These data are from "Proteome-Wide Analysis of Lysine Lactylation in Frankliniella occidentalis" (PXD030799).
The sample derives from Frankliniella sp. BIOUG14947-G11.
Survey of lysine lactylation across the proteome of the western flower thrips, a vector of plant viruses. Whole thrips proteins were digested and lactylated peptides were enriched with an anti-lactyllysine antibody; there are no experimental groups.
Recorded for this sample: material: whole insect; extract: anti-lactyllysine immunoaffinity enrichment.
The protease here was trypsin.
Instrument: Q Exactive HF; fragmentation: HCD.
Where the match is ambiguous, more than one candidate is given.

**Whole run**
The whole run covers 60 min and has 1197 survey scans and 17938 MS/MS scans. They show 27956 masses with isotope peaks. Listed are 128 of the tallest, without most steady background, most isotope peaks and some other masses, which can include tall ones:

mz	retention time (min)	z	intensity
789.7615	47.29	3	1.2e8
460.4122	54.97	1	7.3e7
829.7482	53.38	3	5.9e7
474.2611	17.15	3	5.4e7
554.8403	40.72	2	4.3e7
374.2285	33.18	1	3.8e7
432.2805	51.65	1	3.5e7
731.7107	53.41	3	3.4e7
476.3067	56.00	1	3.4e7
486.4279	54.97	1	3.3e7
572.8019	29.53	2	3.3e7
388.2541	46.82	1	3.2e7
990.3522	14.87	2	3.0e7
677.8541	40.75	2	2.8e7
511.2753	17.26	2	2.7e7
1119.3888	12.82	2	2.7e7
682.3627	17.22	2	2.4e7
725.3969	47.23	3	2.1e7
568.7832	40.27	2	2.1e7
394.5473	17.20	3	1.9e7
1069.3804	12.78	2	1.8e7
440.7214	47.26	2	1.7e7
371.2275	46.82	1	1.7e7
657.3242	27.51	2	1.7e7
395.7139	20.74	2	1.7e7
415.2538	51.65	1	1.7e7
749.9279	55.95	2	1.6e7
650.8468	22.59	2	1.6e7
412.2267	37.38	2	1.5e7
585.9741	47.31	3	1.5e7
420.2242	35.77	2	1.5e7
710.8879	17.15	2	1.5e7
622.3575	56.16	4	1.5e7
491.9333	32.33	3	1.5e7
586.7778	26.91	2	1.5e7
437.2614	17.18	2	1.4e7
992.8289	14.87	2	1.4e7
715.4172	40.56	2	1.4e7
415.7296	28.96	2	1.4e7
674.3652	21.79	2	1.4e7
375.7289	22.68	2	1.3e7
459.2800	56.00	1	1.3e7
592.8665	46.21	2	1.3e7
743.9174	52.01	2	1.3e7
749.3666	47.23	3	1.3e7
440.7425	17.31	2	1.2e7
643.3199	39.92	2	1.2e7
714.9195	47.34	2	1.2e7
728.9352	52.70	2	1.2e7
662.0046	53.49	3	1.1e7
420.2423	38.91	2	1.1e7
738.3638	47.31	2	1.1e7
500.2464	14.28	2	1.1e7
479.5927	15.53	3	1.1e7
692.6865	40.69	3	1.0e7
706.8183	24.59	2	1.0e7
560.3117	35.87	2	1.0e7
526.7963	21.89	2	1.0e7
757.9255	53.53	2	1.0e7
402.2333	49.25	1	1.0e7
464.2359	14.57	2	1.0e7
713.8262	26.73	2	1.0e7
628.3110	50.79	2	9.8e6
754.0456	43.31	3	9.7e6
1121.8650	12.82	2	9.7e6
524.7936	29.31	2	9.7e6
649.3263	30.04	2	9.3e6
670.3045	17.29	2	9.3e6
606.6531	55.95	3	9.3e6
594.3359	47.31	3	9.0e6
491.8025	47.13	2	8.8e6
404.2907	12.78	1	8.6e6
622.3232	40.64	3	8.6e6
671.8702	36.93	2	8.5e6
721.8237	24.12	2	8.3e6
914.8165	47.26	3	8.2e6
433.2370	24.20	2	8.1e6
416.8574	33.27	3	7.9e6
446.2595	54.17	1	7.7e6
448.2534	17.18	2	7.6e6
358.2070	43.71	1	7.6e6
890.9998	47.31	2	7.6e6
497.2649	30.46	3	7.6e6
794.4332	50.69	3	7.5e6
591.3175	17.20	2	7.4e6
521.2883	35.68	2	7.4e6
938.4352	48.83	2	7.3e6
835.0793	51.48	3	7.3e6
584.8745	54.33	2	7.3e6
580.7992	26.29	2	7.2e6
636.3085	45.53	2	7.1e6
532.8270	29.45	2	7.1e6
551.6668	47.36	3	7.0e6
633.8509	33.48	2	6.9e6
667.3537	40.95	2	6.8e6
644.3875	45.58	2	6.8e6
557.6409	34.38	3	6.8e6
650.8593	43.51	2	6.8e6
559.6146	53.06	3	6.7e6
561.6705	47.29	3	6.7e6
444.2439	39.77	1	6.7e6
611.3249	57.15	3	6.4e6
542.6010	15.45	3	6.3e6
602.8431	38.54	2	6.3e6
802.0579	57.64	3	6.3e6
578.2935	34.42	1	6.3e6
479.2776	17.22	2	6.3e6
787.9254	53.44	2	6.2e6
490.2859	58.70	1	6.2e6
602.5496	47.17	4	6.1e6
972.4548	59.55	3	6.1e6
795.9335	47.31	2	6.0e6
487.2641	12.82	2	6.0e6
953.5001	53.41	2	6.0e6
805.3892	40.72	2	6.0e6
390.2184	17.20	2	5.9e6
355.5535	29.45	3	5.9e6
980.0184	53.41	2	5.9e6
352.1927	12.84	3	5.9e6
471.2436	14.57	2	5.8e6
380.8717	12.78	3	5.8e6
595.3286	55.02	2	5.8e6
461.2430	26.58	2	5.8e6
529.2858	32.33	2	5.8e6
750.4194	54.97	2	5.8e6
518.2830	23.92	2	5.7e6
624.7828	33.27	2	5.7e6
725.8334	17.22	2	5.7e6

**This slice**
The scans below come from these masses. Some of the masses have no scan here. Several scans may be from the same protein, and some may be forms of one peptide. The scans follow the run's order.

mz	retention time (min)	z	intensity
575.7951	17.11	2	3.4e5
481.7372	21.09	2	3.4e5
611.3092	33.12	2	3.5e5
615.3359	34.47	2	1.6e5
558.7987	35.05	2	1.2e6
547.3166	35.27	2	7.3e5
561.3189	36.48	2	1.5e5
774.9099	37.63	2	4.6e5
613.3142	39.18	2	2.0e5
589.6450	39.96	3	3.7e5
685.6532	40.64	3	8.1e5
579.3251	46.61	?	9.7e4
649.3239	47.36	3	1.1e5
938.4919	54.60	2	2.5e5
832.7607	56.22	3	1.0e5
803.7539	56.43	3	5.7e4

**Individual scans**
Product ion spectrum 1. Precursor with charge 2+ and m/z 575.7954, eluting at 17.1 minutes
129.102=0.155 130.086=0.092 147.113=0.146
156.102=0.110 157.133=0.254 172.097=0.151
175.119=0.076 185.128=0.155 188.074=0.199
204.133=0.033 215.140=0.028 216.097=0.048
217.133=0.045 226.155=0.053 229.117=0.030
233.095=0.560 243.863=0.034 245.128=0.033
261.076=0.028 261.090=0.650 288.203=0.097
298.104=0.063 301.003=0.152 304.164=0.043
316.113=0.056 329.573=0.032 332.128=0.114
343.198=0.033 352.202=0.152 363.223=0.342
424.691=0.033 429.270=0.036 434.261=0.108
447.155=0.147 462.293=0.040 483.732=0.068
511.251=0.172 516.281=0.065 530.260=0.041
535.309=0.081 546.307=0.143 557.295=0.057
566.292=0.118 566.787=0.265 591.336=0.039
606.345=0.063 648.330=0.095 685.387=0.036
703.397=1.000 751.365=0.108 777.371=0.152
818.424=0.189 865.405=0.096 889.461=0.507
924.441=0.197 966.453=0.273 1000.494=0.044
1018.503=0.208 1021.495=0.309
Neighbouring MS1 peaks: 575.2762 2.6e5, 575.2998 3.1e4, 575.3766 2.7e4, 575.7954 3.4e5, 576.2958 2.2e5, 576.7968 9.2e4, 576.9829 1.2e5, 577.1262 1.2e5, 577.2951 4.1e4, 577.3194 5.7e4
Annotation: 175.119 = y1 +R; 288.203 = y2 +L; 648.330 = y6; 777.371 = y7 +E; 924.441 = y8 +F; 1021.495 = y9 +P; 511.251 = y9^2; 226.155 = b2 +KP; 566.292 = precursor-H2O^2; 566.787 = precursor-NH3^2
Proposed peptide: KPFEGSSELR selected as M+1
Est. probability: 0.90
From: Apolipophorins (LOC113210405, A0A9C6UD72, Frankliniella occidentalis)

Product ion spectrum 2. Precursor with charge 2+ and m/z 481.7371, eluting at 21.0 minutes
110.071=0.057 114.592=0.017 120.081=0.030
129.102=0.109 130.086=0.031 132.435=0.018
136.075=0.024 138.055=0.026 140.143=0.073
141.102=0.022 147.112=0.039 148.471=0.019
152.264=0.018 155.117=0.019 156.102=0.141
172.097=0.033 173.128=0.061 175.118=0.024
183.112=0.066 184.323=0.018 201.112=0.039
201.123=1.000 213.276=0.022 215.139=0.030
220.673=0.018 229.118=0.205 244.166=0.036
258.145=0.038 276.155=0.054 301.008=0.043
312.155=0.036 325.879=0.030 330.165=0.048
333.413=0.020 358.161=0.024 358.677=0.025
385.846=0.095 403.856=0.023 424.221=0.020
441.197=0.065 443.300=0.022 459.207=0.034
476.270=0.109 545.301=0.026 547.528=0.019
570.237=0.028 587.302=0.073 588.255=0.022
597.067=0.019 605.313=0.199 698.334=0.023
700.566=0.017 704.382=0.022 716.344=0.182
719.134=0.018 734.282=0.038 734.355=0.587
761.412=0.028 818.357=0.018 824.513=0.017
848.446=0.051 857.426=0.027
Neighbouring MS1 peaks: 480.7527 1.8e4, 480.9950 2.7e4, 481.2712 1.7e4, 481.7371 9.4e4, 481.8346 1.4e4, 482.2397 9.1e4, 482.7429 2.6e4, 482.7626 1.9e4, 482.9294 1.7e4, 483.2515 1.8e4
Annotation: 147.112 = y1 +K; 276.155 = y2 +E; 476.270 = y3 +K[+72.0211]; 605.313 = y4 +E; 734.355 = y5 +E; 424.221 = y6^2 +L; 229.118 = b2 +DL; 358.161 = b3 +E; 129.102 = y1-H2O; 130.086 = y1-NH3; 258.145 = y2-H2O; 587.302 = y4-H2O; 716.344 = y5-H2O; 358.677 = y5-H2O^2; 201.123 = a2; 330.165 = a3; 441.197 = internal EEK[+72.0211]-H2O; 459.207 = internal EEK[+72.0211]
Proposed peptide: DLEEK[+72.0211]EK
Est. probability: 0.90
From: Tropomyosin-1 (LOC113209557, A0A6J1SWT5, Frankliniella occidentalis)

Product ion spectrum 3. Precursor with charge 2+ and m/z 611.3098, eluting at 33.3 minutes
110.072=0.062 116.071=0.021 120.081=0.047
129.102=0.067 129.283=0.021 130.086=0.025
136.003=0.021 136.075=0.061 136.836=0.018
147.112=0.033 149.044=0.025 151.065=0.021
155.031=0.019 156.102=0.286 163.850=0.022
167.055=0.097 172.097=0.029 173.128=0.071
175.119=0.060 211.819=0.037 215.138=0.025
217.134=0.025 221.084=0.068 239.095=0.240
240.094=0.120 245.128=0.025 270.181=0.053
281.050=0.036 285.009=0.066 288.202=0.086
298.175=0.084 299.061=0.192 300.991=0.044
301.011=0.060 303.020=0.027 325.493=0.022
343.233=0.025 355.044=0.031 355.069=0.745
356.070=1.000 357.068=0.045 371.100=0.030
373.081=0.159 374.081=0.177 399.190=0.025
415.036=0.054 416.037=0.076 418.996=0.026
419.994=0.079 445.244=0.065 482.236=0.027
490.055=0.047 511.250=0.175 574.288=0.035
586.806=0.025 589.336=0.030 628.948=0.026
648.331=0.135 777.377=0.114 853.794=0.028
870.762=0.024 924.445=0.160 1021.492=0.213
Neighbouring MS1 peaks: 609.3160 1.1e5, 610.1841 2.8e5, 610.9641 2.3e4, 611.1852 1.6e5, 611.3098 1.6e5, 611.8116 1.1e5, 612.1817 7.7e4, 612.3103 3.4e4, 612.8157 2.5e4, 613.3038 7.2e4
Annotation: 175.119 = y1 +R; 288.202 = y2 +L; 648.331 = y6; 777.377 = y7 +E; 924.445 = y8 +F; 1021.492 = y9 +P; 511.250 = y9^2; 298.175 = b2 +K[+72.0211]P; 445.244 = b3 +F; 574.288 = b4 +E; 173.128 = a1; 270.181 = a2; 120.081 = Imm-F
Proposed peptide: K[+72.0211]PFEGSSELR
Est. probability: 0.90
From: Apolipophorins (LOC113210405, A0A9C6UD72, Frankliniella occidentalis)

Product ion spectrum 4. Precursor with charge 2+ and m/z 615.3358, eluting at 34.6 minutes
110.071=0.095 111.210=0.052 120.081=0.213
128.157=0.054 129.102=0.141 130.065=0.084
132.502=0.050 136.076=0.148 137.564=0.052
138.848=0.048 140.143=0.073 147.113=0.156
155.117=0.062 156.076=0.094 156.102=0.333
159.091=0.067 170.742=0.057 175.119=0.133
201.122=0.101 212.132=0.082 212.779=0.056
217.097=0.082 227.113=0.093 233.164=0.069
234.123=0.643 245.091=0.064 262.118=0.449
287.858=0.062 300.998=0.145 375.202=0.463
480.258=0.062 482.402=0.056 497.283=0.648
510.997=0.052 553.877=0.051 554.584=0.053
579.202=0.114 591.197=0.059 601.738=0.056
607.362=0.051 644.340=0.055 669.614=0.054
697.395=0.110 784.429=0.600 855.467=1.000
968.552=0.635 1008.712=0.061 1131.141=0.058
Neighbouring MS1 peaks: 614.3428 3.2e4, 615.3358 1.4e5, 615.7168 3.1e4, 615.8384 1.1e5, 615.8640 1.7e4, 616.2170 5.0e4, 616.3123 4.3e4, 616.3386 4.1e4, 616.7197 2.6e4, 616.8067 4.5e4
Annotation: 175.119 = y1 +R; 497.283 = y4 +PPQ; 697.395 = y5 +K[+72.0211]; 784.429 = y6 +S; 855.467 = y7 +A; 968.552 = y8 +L; 262.118 = b2 +NF; 375.202 = b3 +L; 480.258 = y4-NH3; 245.091 = b2-NH3; 234.123 = a2; 120.081 = Imm-F
Proposed peptide: NFLASK[+72.0211]PPQR
Est. probability: 0.90
From: Apolipophorins (LOC113210405, A0A9C6UD72, Frankliniella occidentalis)

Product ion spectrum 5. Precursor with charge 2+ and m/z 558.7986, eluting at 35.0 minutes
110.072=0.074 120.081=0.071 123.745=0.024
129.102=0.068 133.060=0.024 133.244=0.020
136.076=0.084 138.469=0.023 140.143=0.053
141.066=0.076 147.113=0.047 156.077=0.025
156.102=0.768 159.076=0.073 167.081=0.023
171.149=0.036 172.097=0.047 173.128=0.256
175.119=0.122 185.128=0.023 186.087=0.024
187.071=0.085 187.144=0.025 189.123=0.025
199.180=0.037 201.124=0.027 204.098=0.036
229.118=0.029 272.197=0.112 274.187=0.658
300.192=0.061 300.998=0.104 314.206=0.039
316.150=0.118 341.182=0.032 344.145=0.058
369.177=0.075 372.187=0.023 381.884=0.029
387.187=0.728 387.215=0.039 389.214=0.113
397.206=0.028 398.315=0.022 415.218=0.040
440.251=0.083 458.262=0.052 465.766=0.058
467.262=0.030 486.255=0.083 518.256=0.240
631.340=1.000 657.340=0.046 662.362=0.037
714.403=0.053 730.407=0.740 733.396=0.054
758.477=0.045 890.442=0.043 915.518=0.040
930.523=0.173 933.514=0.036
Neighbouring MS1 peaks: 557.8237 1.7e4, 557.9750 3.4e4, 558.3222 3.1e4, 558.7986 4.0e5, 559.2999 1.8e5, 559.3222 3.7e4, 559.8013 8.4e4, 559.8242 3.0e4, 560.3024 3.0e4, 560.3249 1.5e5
Annotation: 175.119 = y1 +R; 274.187 = y2 +V; 389.214 = y3 +D; 518.256 = y4 +E; 631.340 = y5 +L; 730.407 = y6 +V; 930.523 = y7 +K[+72.0211]; 465.766 = y7^2; 187.071 = b2 +AD; 387.187 = b3 +K[+72.0211]; 486.255 = b4 +V; 372.187 = y3-NH3; 369.177 = b3-H2O; 159.076 = a2; 458.262 = a4; 272.197 = internal K[+72.0211]V-CO; 300.192 = internal K[+72.0211]V; 316.150 = internal DK[+72.0211]; 344.145 = internal EDV; 415.218 = internal DK[+72.0211]V
Proposed peptide: ADK[+72.0211]VLEDVR
Est. probability: 0.90
From: Tropomyosin-1 (LOC113209557, A0A6J1SWT5, Frankliniella occidentalis)

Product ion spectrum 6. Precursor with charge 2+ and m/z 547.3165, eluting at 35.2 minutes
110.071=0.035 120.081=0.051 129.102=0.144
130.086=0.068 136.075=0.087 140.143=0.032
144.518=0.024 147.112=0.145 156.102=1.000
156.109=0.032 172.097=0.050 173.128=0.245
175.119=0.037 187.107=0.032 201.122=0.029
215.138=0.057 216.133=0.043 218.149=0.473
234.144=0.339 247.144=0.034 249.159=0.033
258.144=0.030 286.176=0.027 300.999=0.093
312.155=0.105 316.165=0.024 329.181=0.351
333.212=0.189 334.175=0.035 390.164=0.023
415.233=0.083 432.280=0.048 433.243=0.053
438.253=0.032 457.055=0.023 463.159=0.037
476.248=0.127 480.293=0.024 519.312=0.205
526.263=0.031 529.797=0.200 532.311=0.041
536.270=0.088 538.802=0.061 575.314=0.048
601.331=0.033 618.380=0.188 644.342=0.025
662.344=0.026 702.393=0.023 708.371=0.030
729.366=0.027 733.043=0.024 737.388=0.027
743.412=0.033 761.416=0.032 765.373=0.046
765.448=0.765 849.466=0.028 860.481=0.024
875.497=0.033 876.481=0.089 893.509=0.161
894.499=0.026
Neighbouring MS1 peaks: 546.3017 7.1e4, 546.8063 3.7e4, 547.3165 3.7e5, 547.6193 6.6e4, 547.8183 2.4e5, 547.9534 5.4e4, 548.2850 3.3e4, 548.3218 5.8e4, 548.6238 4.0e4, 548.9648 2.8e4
Annotation: 147.112 = y1 +K; 234.144 = y2 +S; 333.212 = y3 +V; 432.280 = y4 +V; 519.312 = y5 +S; 618.380 = y6 +V; 765.448 = y7 +F; 893.509 = y8 +Q; 329.181 = b2 +K[+72.0211]Q; 476.248 = b3 +F; 575.314 = b4 +V; 662.344 = b5 +S; 761.416 = b6 +V; 860.481 = b7 +V; 129.102 = y1-H2O; 130.086 = y1-NH3; 216.133 = y2-H2O; 875.497 = y8-H2O; 876.481 = y8-NH3; 438.253 = y8-H2O^2; 312.155 = b2-NH3; 644.342 = b5-H2O; 743.412 = b6-H2O; 173.128 = a1; 538.802 = precursor-NH3^2; 187.107 = internal VS; 247.144 = internal FV; 286.176 = internal VSV; 316.165 = internal FVS-H2O; 334.175 = internal FVS; 433.243 = internal FVSV; 120.081 = Imm-F
Proposed peptide: K[+72.0211]QFVSVVSK
Est. probability: 0.90
From: Apolipophorins (LOC113210405, A0A9C6UD72, Frankliniella occidentalis)

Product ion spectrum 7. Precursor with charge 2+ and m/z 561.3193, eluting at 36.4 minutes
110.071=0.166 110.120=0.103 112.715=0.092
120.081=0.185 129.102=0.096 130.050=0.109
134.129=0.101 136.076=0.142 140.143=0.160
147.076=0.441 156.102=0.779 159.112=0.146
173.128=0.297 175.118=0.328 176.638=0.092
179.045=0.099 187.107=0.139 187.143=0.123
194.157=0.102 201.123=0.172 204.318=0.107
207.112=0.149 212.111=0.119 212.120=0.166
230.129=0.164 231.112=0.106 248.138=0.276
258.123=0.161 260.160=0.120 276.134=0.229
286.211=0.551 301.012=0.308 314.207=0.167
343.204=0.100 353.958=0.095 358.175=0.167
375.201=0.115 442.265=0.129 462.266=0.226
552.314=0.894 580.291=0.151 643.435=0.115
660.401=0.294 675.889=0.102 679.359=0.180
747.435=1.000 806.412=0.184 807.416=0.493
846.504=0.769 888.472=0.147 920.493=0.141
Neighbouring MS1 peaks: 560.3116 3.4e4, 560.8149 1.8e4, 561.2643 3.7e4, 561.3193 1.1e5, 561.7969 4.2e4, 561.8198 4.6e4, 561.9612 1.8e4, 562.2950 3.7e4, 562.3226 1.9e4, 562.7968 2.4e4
Annotation: 175.118 = y1 +R; 462.266 = y3 +SK[+72.0211]; 660.401 = y5 +VV; 747.435 = y6 +S; 846.504 = y7 +V; 276.134 = b2 +QF; 375.201 = b3 +V; 258.123 = b2-H2O; 358.175 = b3-NH3; 248.138 = a2; 552.314 = precursor-H2O^2; 120.081 = Imm-F
Proposed peptide: QFVSVVSK[+72.0211]R
Est. probability: 0.90
From: Apolipophorins (LOC113210405, A0A9C6UD72, Frankliniella occidentalis)

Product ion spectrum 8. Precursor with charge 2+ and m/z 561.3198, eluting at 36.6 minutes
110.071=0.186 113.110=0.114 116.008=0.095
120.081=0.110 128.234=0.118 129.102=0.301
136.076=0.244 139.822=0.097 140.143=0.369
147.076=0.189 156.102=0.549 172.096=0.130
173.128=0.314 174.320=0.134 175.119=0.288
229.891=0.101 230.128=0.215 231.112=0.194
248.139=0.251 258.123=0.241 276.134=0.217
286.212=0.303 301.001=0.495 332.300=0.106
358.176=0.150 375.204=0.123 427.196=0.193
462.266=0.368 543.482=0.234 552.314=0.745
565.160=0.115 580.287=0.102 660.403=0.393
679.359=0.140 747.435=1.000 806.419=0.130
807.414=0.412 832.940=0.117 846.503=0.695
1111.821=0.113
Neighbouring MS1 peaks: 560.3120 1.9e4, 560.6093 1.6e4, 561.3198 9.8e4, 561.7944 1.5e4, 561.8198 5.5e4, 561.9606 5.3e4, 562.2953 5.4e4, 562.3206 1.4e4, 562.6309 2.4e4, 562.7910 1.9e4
The same precursor as scan 7 and at about the same time. The peaks in common include scan 7's b2, b3, y1, y3, y5, y6 and y7.
Annotation: 175.119 = y1 +R; 462.266 = y3 +SK[+72.0211]; 660.403 = y5 +VV; 747.435 = y6 +S; 846.503 = y7 +V; 276.134 = b2 +QF; 375.204 = b3 +V; 258.123 = b2-H2O; 358.176 = b3-NH3; 248.139 = a2; 552.314 = precursor-H2O^2; 120.081 = Imm-F
Proposed peptide: QFVSVVSK[+72.0211]R
Est. probability: 0.90
From: Apolipophorins (LOC113210405, A0A9C6UD72, Frankliniella occidentalis)

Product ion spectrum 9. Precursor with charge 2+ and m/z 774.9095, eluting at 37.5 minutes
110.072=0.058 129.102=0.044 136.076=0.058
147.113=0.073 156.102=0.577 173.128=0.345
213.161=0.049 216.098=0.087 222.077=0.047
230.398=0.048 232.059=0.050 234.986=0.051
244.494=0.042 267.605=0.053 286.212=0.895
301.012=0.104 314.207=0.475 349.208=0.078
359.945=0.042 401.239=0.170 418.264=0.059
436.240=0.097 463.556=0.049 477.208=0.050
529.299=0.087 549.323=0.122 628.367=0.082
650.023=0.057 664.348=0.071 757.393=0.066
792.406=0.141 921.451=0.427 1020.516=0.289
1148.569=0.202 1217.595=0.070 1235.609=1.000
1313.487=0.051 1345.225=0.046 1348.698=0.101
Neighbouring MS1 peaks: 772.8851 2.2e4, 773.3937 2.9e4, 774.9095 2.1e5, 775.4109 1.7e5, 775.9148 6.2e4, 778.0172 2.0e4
Annotation: 147.113 = y1 +K; 349.208 = y3 +TT; 436.240 = y4 +S; 549.323 = y5 +L; 664.348 = y6 +D; 792.406 = y7 +Q; 921.451 = y8 +E; 1020.516 = y9 +V; 1148.569 = y10 +Q; 1235.609 = y11 +S; 1348.698 = y12 +L; 314.207 = b2 +K[+72.0211]L; 401.239 = b3 +S; 529.299 = b4 +Q; 628.367 = b5 +V; 129.102 = y1-H2O; 1217.595 = y11-H2O; 173.128 = a1; 286.212 = a2; 216.098 = internal SQ
Proposed peptide: K[+72.0211]LSQVEQDLSTTK
Est. probability: 0.90
From: Tropomyosin-1 (LOC113209557, A0A6J1SWT5, Frankliniella occidentalis)

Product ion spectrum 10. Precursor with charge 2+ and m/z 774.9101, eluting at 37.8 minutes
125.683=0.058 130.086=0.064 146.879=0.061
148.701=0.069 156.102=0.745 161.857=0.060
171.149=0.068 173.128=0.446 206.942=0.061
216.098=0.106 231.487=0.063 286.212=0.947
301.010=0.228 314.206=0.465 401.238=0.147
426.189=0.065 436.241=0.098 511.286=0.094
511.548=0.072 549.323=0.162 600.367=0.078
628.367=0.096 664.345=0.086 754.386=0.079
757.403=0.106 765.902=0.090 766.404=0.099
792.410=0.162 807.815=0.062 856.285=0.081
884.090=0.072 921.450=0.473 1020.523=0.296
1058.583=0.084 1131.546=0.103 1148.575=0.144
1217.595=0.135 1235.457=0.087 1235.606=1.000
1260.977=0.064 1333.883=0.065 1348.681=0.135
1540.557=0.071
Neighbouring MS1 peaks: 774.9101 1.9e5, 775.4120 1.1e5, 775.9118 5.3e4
The same precursor as scan 9 and at about the same time. The peaks in common include that scan's y5, y6, y7, y8, y9, y10, y11 and y12.
Annotation: 436.241 = y4; 549.323 = y5 +L; 664.345 = y6 +D; 792.410 = y7 +Q; 921.450 = y8 +E; 1020.523 = y9 +V; 1148.575 = y10 +Q; 1235.606 = y11 +S; 1348.681 = y12 +L; 314.206 = b2 +K[+72.0211]L; 401.238 = b3 +S; 628.367 = b5 +QV; 757.403 = b6 +E; 130.086 = y1-NH3; 1131.546 = y10-NH3; 1217.595 = y11-H2O; 511.286 = b4-H2O; 173.128 = a1; 286.212 = a2; 600.367 = a5; 765.902 = precursor-H2O^2; 766.404 = precursor-NH3^2; 216.098 = internal SQ
Proposed peptide: K[+72.0211]LSQVEQDLSTTK
Est. probability: 0.90
From: Tropomyosin-1 (LOC113209557, A0A6J1SWT5, Frankliniella occidentalis)

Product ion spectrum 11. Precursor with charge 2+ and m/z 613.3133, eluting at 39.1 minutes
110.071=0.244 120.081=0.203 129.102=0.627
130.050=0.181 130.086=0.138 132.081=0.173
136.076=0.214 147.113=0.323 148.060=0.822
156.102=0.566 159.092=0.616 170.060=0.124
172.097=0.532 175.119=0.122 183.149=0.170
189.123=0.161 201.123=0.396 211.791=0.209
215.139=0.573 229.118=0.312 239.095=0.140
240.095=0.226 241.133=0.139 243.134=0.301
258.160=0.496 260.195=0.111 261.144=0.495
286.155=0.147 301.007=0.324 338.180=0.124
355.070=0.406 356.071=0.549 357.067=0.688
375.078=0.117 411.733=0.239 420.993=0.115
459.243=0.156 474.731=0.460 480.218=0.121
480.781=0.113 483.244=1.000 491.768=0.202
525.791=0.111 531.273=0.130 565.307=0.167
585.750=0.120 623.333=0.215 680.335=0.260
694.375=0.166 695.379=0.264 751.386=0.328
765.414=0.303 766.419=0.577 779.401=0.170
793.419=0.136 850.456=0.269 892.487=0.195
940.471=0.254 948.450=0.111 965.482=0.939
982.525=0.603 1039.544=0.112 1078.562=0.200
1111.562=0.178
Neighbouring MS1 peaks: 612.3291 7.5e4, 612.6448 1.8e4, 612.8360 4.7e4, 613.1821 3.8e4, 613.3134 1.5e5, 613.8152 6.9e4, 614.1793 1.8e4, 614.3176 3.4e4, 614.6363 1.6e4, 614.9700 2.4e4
Annotation: 148.060 = y1 +E; 261.144 = y2 +L; 940.471 = y7; 1039.544 = y8 +V; 286.155 = b2 +WV; 623.333 = b4 +K[+72.0211]H; 751.386 = b5 +Q; 850.456 = b6 +V; 965.482 = b7 +D; 483.244 = b7^2; 1078.562 = b8 +L; 130.050 = y1-H2O; 243.134 = y2-H2O; 948.450 = b7-NH3; 474.731 = b7-NH3^2; 531.273 = b8-NH3^2; 258.160 = a2; 480.218 = internal HQVD; 565.307 = internal VK[+72.0211]HQ; 110.071 = Imm-H; 159.092 = Imm-W
Proposed peptide: WVK[+72.0211]HQVDLE
Est. probability: 0.90
From: Apolipophorins (LOC113210405, A0A9C6UD72, Frankliniella occidentalis)

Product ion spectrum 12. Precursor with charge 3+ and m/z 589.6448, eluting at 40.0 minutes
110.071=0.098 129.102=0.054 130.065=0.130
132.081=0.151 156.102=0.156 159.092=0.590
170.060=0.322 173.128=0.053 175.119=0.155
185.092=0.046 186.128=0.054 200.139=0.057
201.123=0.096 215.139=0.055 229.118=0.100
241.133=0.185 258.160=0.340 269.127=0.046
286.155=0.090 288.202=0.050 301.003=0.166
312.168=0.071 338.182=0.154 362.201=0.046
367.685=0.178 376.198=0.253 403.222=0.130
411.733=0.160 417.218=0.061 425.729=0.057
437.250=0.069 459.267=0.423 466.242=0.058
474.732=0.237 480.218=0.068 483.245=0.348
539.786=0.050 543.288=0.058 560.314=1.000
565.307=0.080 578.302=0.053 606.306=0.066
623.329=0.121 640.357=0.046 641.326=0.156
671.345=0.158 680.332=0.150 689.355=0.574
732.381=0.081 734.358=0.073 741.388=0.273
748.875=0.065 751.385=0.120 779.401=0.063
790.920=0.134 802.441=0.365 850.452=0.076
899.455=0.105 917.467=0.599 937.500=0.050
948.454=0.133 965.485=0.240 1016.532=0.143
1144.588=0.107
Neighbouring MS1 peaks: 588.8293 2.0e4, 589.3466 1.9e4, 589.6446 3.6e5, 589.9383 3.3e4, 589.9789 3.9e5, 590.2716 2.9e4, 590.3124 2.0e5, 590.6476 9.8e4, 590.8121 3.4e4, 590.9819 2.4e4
Compared with scan 11, this peptide measures about 541.30 Da heavier. The peaks in common include that scan's b2, b4, b5, b6, b7 and b7^2. Moved by the same mass: scan 11's y1 to 689.355 (y6 here), y2 to 802.441 (y7 here).
Annotation: 175.119 = y1 +R; 288.202 = y2 +L; 459.267 = y4 +GN; 560.314 = y5 +T; 689.355 = y6 +E; 802.441 = y7 +L; 917.467 = y8 +D; 1016.532 = y9 +V; 1144.588 = y10 +Q; 641.326 = y11^2 +H; 741.388 = y12^2 +K[+72.0211]; 790.920 = y13^2 +V; 286.155 = b2 +WV; 623.329 = b4 +K[+72.0211]H; 312.168 = b4^2; 751.385 = b5 +Q; 376.198 = b5^2; 850.452 = b6 +V; 425.729 = b6^2; 965.485 = b7 +D; 483.245 = b7^2; 539.786 = b8^2 +L; 543.288 = y5-NH3; 671.345 = y6-H2O; 899.455 = y8-H2O; 732.381 = y12-H2O^2; 606.306 = b4-NH3; 734.358 = b5-NH3; 367.685 = b5-NH3^2; 417.218 = b6-NH3^2; 948.454 = b7-NH3; 474.732 = b7-NH3^2; 258.160 = a2; 201.123 = internal DL-CO; 229.118 = internal DL; 338.182 = internal K[+72.0211]H; 437.250 = internal VK[+72.0211]H; 466.242 = internal K[+72.0211]HQ; 480.218 = internal HQVD; 565.307 = internal VK[+72.0211]HQ; 110.071 = Imm-H; 159.092 = Imm-W
Proposed peptide: WVK[+72.0211]HQVDLETGNLR
Est. probability: 0.90
From: Apolipophorins (LOC113210405, A0A9C6UD72, Frankliniella occidentalis)

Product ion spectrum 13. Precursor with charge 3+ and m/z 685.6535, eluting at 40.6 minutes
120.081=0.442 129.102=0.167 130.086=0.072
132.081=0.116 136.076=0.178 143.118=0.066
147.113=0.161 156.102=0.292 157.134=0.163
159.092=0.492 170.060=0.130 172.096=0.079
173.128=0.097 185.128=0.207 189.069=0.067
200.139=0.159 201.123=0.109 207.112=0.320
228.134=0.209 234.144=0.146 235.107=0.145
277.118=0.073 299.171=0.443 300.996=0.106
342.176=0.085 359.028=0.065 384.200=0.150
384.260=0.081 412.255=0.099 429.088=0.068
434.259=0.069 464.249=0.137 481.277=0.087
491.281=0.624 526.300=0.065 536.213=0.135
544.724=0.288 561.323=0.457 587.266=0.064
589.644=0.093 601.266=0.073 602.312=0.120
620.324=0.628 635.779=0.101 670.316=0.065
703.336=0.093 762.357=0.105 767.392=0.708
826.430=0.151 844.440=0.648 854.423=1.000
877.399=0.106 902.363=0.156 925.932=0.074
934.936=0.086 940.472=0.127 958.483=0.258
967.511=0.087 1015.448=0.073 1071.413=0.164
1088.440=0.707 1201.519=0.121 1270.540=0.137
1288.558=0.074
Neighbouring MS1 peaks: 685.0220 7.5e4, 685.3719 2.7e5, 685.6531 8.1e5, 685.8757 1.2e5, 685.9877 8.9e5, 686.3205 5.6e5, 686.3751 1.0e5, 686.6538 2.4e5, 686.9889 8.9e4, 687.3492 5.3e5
Annotation: 147.113 = y1 +K; 234.144 = y2 +S; 434.259 = y3 +K[+72.0211]; 491.281 = y4 +G; 620.324 = y5 +E; 767.392 = y6 +F; 384.200 = y6^2; 854.423 = y7 +S; 967.511 = y8 +L; 934.936 = y17^2; 1088.440 = b10; 544.724 = b10^2; 1201.519 = b11 +L; 601.266 = b11^2; 1288.558 = b12 +S; 129.102 = y1-H2O; 130.086 = y1-NH3; 602.312 = y5-H2O; 877.399 = y16-H2O^2; 925.932 = y17-H2O^2; 1270.540 = b12-H2O; 635.779 = b12-H2O^2; 173.128 = internal LS-CO; 201.123 = internal LS; 207.112 = internal SF-CO; 235.107 = internal SF; 277.118 = internal FE; 120.081 = Imm-F; 136.076 = Imm-Y; 159.092 = Imm-W
Proposed peptide: WPSHYTSGGDLSFEGK[+72.0211]SK
Est. probability: 0.90
From: Apolipophorins (LOC113210405, A0A9C6UD72, Frankliniella occidentalis)

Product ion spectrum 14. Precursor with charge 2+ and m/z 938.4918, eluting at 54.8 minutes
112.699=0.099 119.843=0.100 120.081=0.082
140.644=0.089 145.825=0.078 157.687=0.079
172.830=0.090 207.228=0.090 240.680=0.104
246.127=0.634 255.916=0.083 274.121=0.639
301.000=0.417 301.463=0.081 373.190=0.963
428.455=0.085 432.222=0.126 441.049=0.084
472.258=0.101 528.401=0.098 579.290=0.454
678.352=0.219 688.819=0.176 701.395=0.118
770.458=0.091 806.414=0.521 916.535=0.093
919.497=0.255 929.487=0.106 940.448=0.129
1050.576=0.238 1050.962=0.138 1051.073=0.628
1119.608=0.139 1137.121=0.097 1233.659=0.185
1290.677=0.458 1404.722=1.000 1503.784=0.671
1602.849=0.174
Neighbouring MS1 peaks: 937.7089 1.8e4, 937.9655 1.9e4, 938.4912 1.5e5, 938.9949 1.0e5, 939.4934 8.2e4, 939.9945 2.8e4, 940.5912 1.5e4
Annotation: nothing assigned
Proposed peptide: no reliable match

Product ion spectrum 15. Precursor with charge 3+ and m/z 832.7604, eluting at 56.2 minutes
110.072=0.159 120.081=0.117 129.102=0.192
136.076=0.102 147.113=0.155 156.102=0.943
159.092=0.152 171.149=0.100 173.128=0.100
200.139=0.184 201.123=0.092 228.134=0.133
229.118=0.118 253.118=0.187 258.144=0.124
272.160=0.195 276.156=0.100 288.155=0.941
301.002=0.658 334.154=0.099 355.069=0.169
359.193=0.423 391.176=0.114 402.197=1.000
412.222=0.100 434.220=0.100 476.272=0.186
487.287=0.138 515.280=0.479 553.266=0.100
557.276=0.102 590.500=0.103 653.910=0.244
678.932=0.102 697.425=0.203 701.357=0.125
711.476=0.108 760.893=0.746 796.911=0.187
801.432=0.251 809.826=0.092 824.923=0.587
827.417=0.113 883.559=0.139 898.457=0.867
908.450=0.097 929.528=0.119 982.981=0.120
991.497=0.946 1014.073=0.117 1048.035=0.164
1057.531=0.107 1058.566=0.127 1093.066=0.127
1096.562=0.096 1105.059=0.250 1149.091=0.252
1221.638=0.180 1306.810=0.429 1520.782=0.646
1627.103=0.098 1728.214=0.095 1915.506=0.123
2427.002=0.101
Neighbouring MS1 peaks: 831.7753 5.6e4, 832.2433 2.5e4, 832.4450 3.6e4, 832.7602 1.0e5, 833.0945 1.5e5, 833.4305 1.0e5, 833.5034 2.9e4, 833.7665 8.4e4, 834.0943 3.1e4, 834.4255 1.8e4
Annotation: 147.113 = y1 +K; 276.156 = y2 +E; 476.272 = y4 +TV; 801.432 = y7 +PLD; 929.528 = y8 +K; 1058.566 = y9 +E; 1221.638 = y10 +Y; 1520.782 = y13 +PTT; 760.893 = y13^2; 824.923 = y15^2 +GA; 898.457 = y16^2 +F; 991.497 = y17^2 +W; 1048.035 = y18^2 +I; 1105.059 = y19^2 +N; 288.155 = b2 +SK[+72.0211]; 402.197 = b3 +N; 515.280 = b4 +I; 258.144 = b4^2; 701.357 = b5 +W; 129.102 = y1-H2O; 982.981 = y17-NH3^2; 487.287 = a4; 173.128 = internal TV-CO; 200.139 = internal NI-CO; 201.123 = internal TV; 228.134 = internal NI; 229.118 = internal LD; 334.154 = internal WF; 391.176 = internal WFG; 120.081 = Imm-F; 136.076 = Imm-Y; 159.092 = Imm-W
Proposed peptide: SK[+72.0211]NIWFGAPTTYEKPLDTVEK
Est. probability: 0.90
From: Apolipophorins (LOC113210405, A0A9C6UD72, Frankliniella occidentalis)

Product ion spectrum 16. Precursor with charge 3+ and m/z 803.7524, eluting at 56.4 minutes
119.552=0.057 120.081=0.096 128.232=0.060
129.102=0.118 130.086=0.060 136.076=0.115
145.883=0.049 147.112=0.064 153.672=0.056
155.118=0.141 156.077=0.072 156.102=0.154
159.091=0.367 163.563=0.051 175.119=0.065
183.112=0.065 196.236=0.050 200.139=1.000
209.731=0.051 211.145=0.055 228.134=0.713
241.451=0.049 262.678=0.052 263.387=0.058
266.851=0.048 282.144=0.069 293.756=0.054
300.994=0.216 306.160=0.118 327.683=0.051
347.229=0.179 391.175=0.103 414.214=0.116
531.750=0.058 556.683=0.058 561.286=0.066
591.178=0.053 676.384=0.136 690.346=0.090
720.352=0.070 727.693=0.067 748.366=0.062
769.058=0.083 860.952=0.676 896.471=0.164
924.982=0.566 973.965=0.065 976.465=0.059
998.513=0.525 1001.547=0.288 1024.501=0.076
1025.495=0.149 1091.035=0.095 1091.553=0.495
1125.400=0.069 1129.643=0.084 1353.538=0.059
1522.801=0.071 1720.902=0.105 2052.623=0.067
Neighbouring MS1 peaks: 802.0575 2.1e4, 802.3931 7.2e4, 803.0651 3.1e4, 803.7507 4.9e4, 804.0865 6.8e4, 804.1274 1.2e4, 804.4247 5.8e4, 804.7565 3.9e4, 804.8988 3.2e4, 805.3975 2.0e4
Annotation: 147.112 = y1 +K; 347.229 = y2 +K[+72.0211]; 676.384 = y5 +TVE; 1001.547 = y8 +PLD; 1129.643 = y9 +K; 1522.801 = y12 +TYE; 1720.902 = y14 +PT; 860.952 = y14^2; 896.471 = y15^2 +A; 924.982 = y16^2 +G; 998.513 = y17^2 +F; 1091.553 = y18^2 +W; 228.134 = b2 +NI; 414.214 = b3 +W; 561.286 = b4 +F; 129.102 = y1-H2O; 130.086 = y1-NH3; 200.139 = a2; 211.145 = internal PL; 391.175 = internal WFG; 720.352 = internal PTTYEK; 120.081 = Imm-F; 136.076 = Imm-Y; 159.091 = Imm-W
Proposed peptide: NIWFGAPTTYEKPLDTVEK[+72.0211]K
Est. probability: 0.90
From: Apolipophorins (LOC113210405, A0A9C6UD72, Frankliniella occidentalis)

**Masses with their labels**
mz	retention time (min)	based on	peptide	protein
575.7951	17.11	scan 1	KPFEGSSELR selected as M+1	Apolipophorins (A0A9C6UD72)
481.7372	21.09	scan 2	DLEEK[+72.0211]EK	Tropomyosin-1 (A0A6J1SWT5)
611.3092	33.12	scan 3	K[+72.0211]PFEGSSELR	Apolipophorins (A0A9C6UD72)
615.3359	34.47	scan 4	NFLASK[+72.0211]PPQR	Apolipophorins (A0A9C6UD72)
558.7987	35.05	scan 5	ADK[+72.0211]VLEDVR	Tropomyosin-1 (A0A6J1SWT5)
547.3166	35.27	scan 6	K[+72.0211]QFVSVVSK	Apolipophorins (A0A9C6UD72)
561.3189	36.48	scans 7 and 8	QFVSVVSK[+72.0211]R	Apolipophorins (A0A9C6UD72)
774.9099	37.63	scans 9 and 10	K[+72.0211]LSQVEQDLSTTK	Tropomyosin-1 (A0A6J1SWT5)
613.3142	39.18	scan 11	WVK[+72.0211]HQVDLE	Apolipophorins (A0A9C6UD72)
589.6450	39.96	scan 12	WVK[+72.0211]HQVDLETGNLR	Apolipophorins (A0A9C6UD72)
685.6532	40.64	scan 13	WPSHYTSGGDLSFEGK[+72.0211]SK	Apolipophorins (A0A9C6UD72)
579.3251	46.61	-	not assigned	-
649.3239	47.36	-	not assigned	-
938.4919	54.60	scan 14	not assigned	-
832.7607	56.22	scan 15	SK[+72.0211]NIWFGAPTTYEKPLDTVEK	Apolipophorins (A0A9C6UD72)
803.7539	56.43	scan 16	NIWFGAPTTYEKPLDTVEK[+72.0211]K	Apolipophorins (A0A9C6UD72)

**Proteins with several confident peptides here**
- Scans 1, 3, 4, 6, 7, 8, 11, 12, 13, 15 and 16: 9 peptides of Apolipophorins (LOC113210405, A0A9C6UD72, Frankliniella occidentalis). These scans cover residues 3161-3198, 3201-3214, 3308-3317 and 3354-3373 of its 3418 residues.
- Scans 2, 5, 9 and 10: 3 peptides of Tropomyosin-1 (LOC113209557, A0A6J1SWT5, Frankliniella occidentalis). These scans cover residues 36-44, 49-61 and 70-76 of its 284 residues.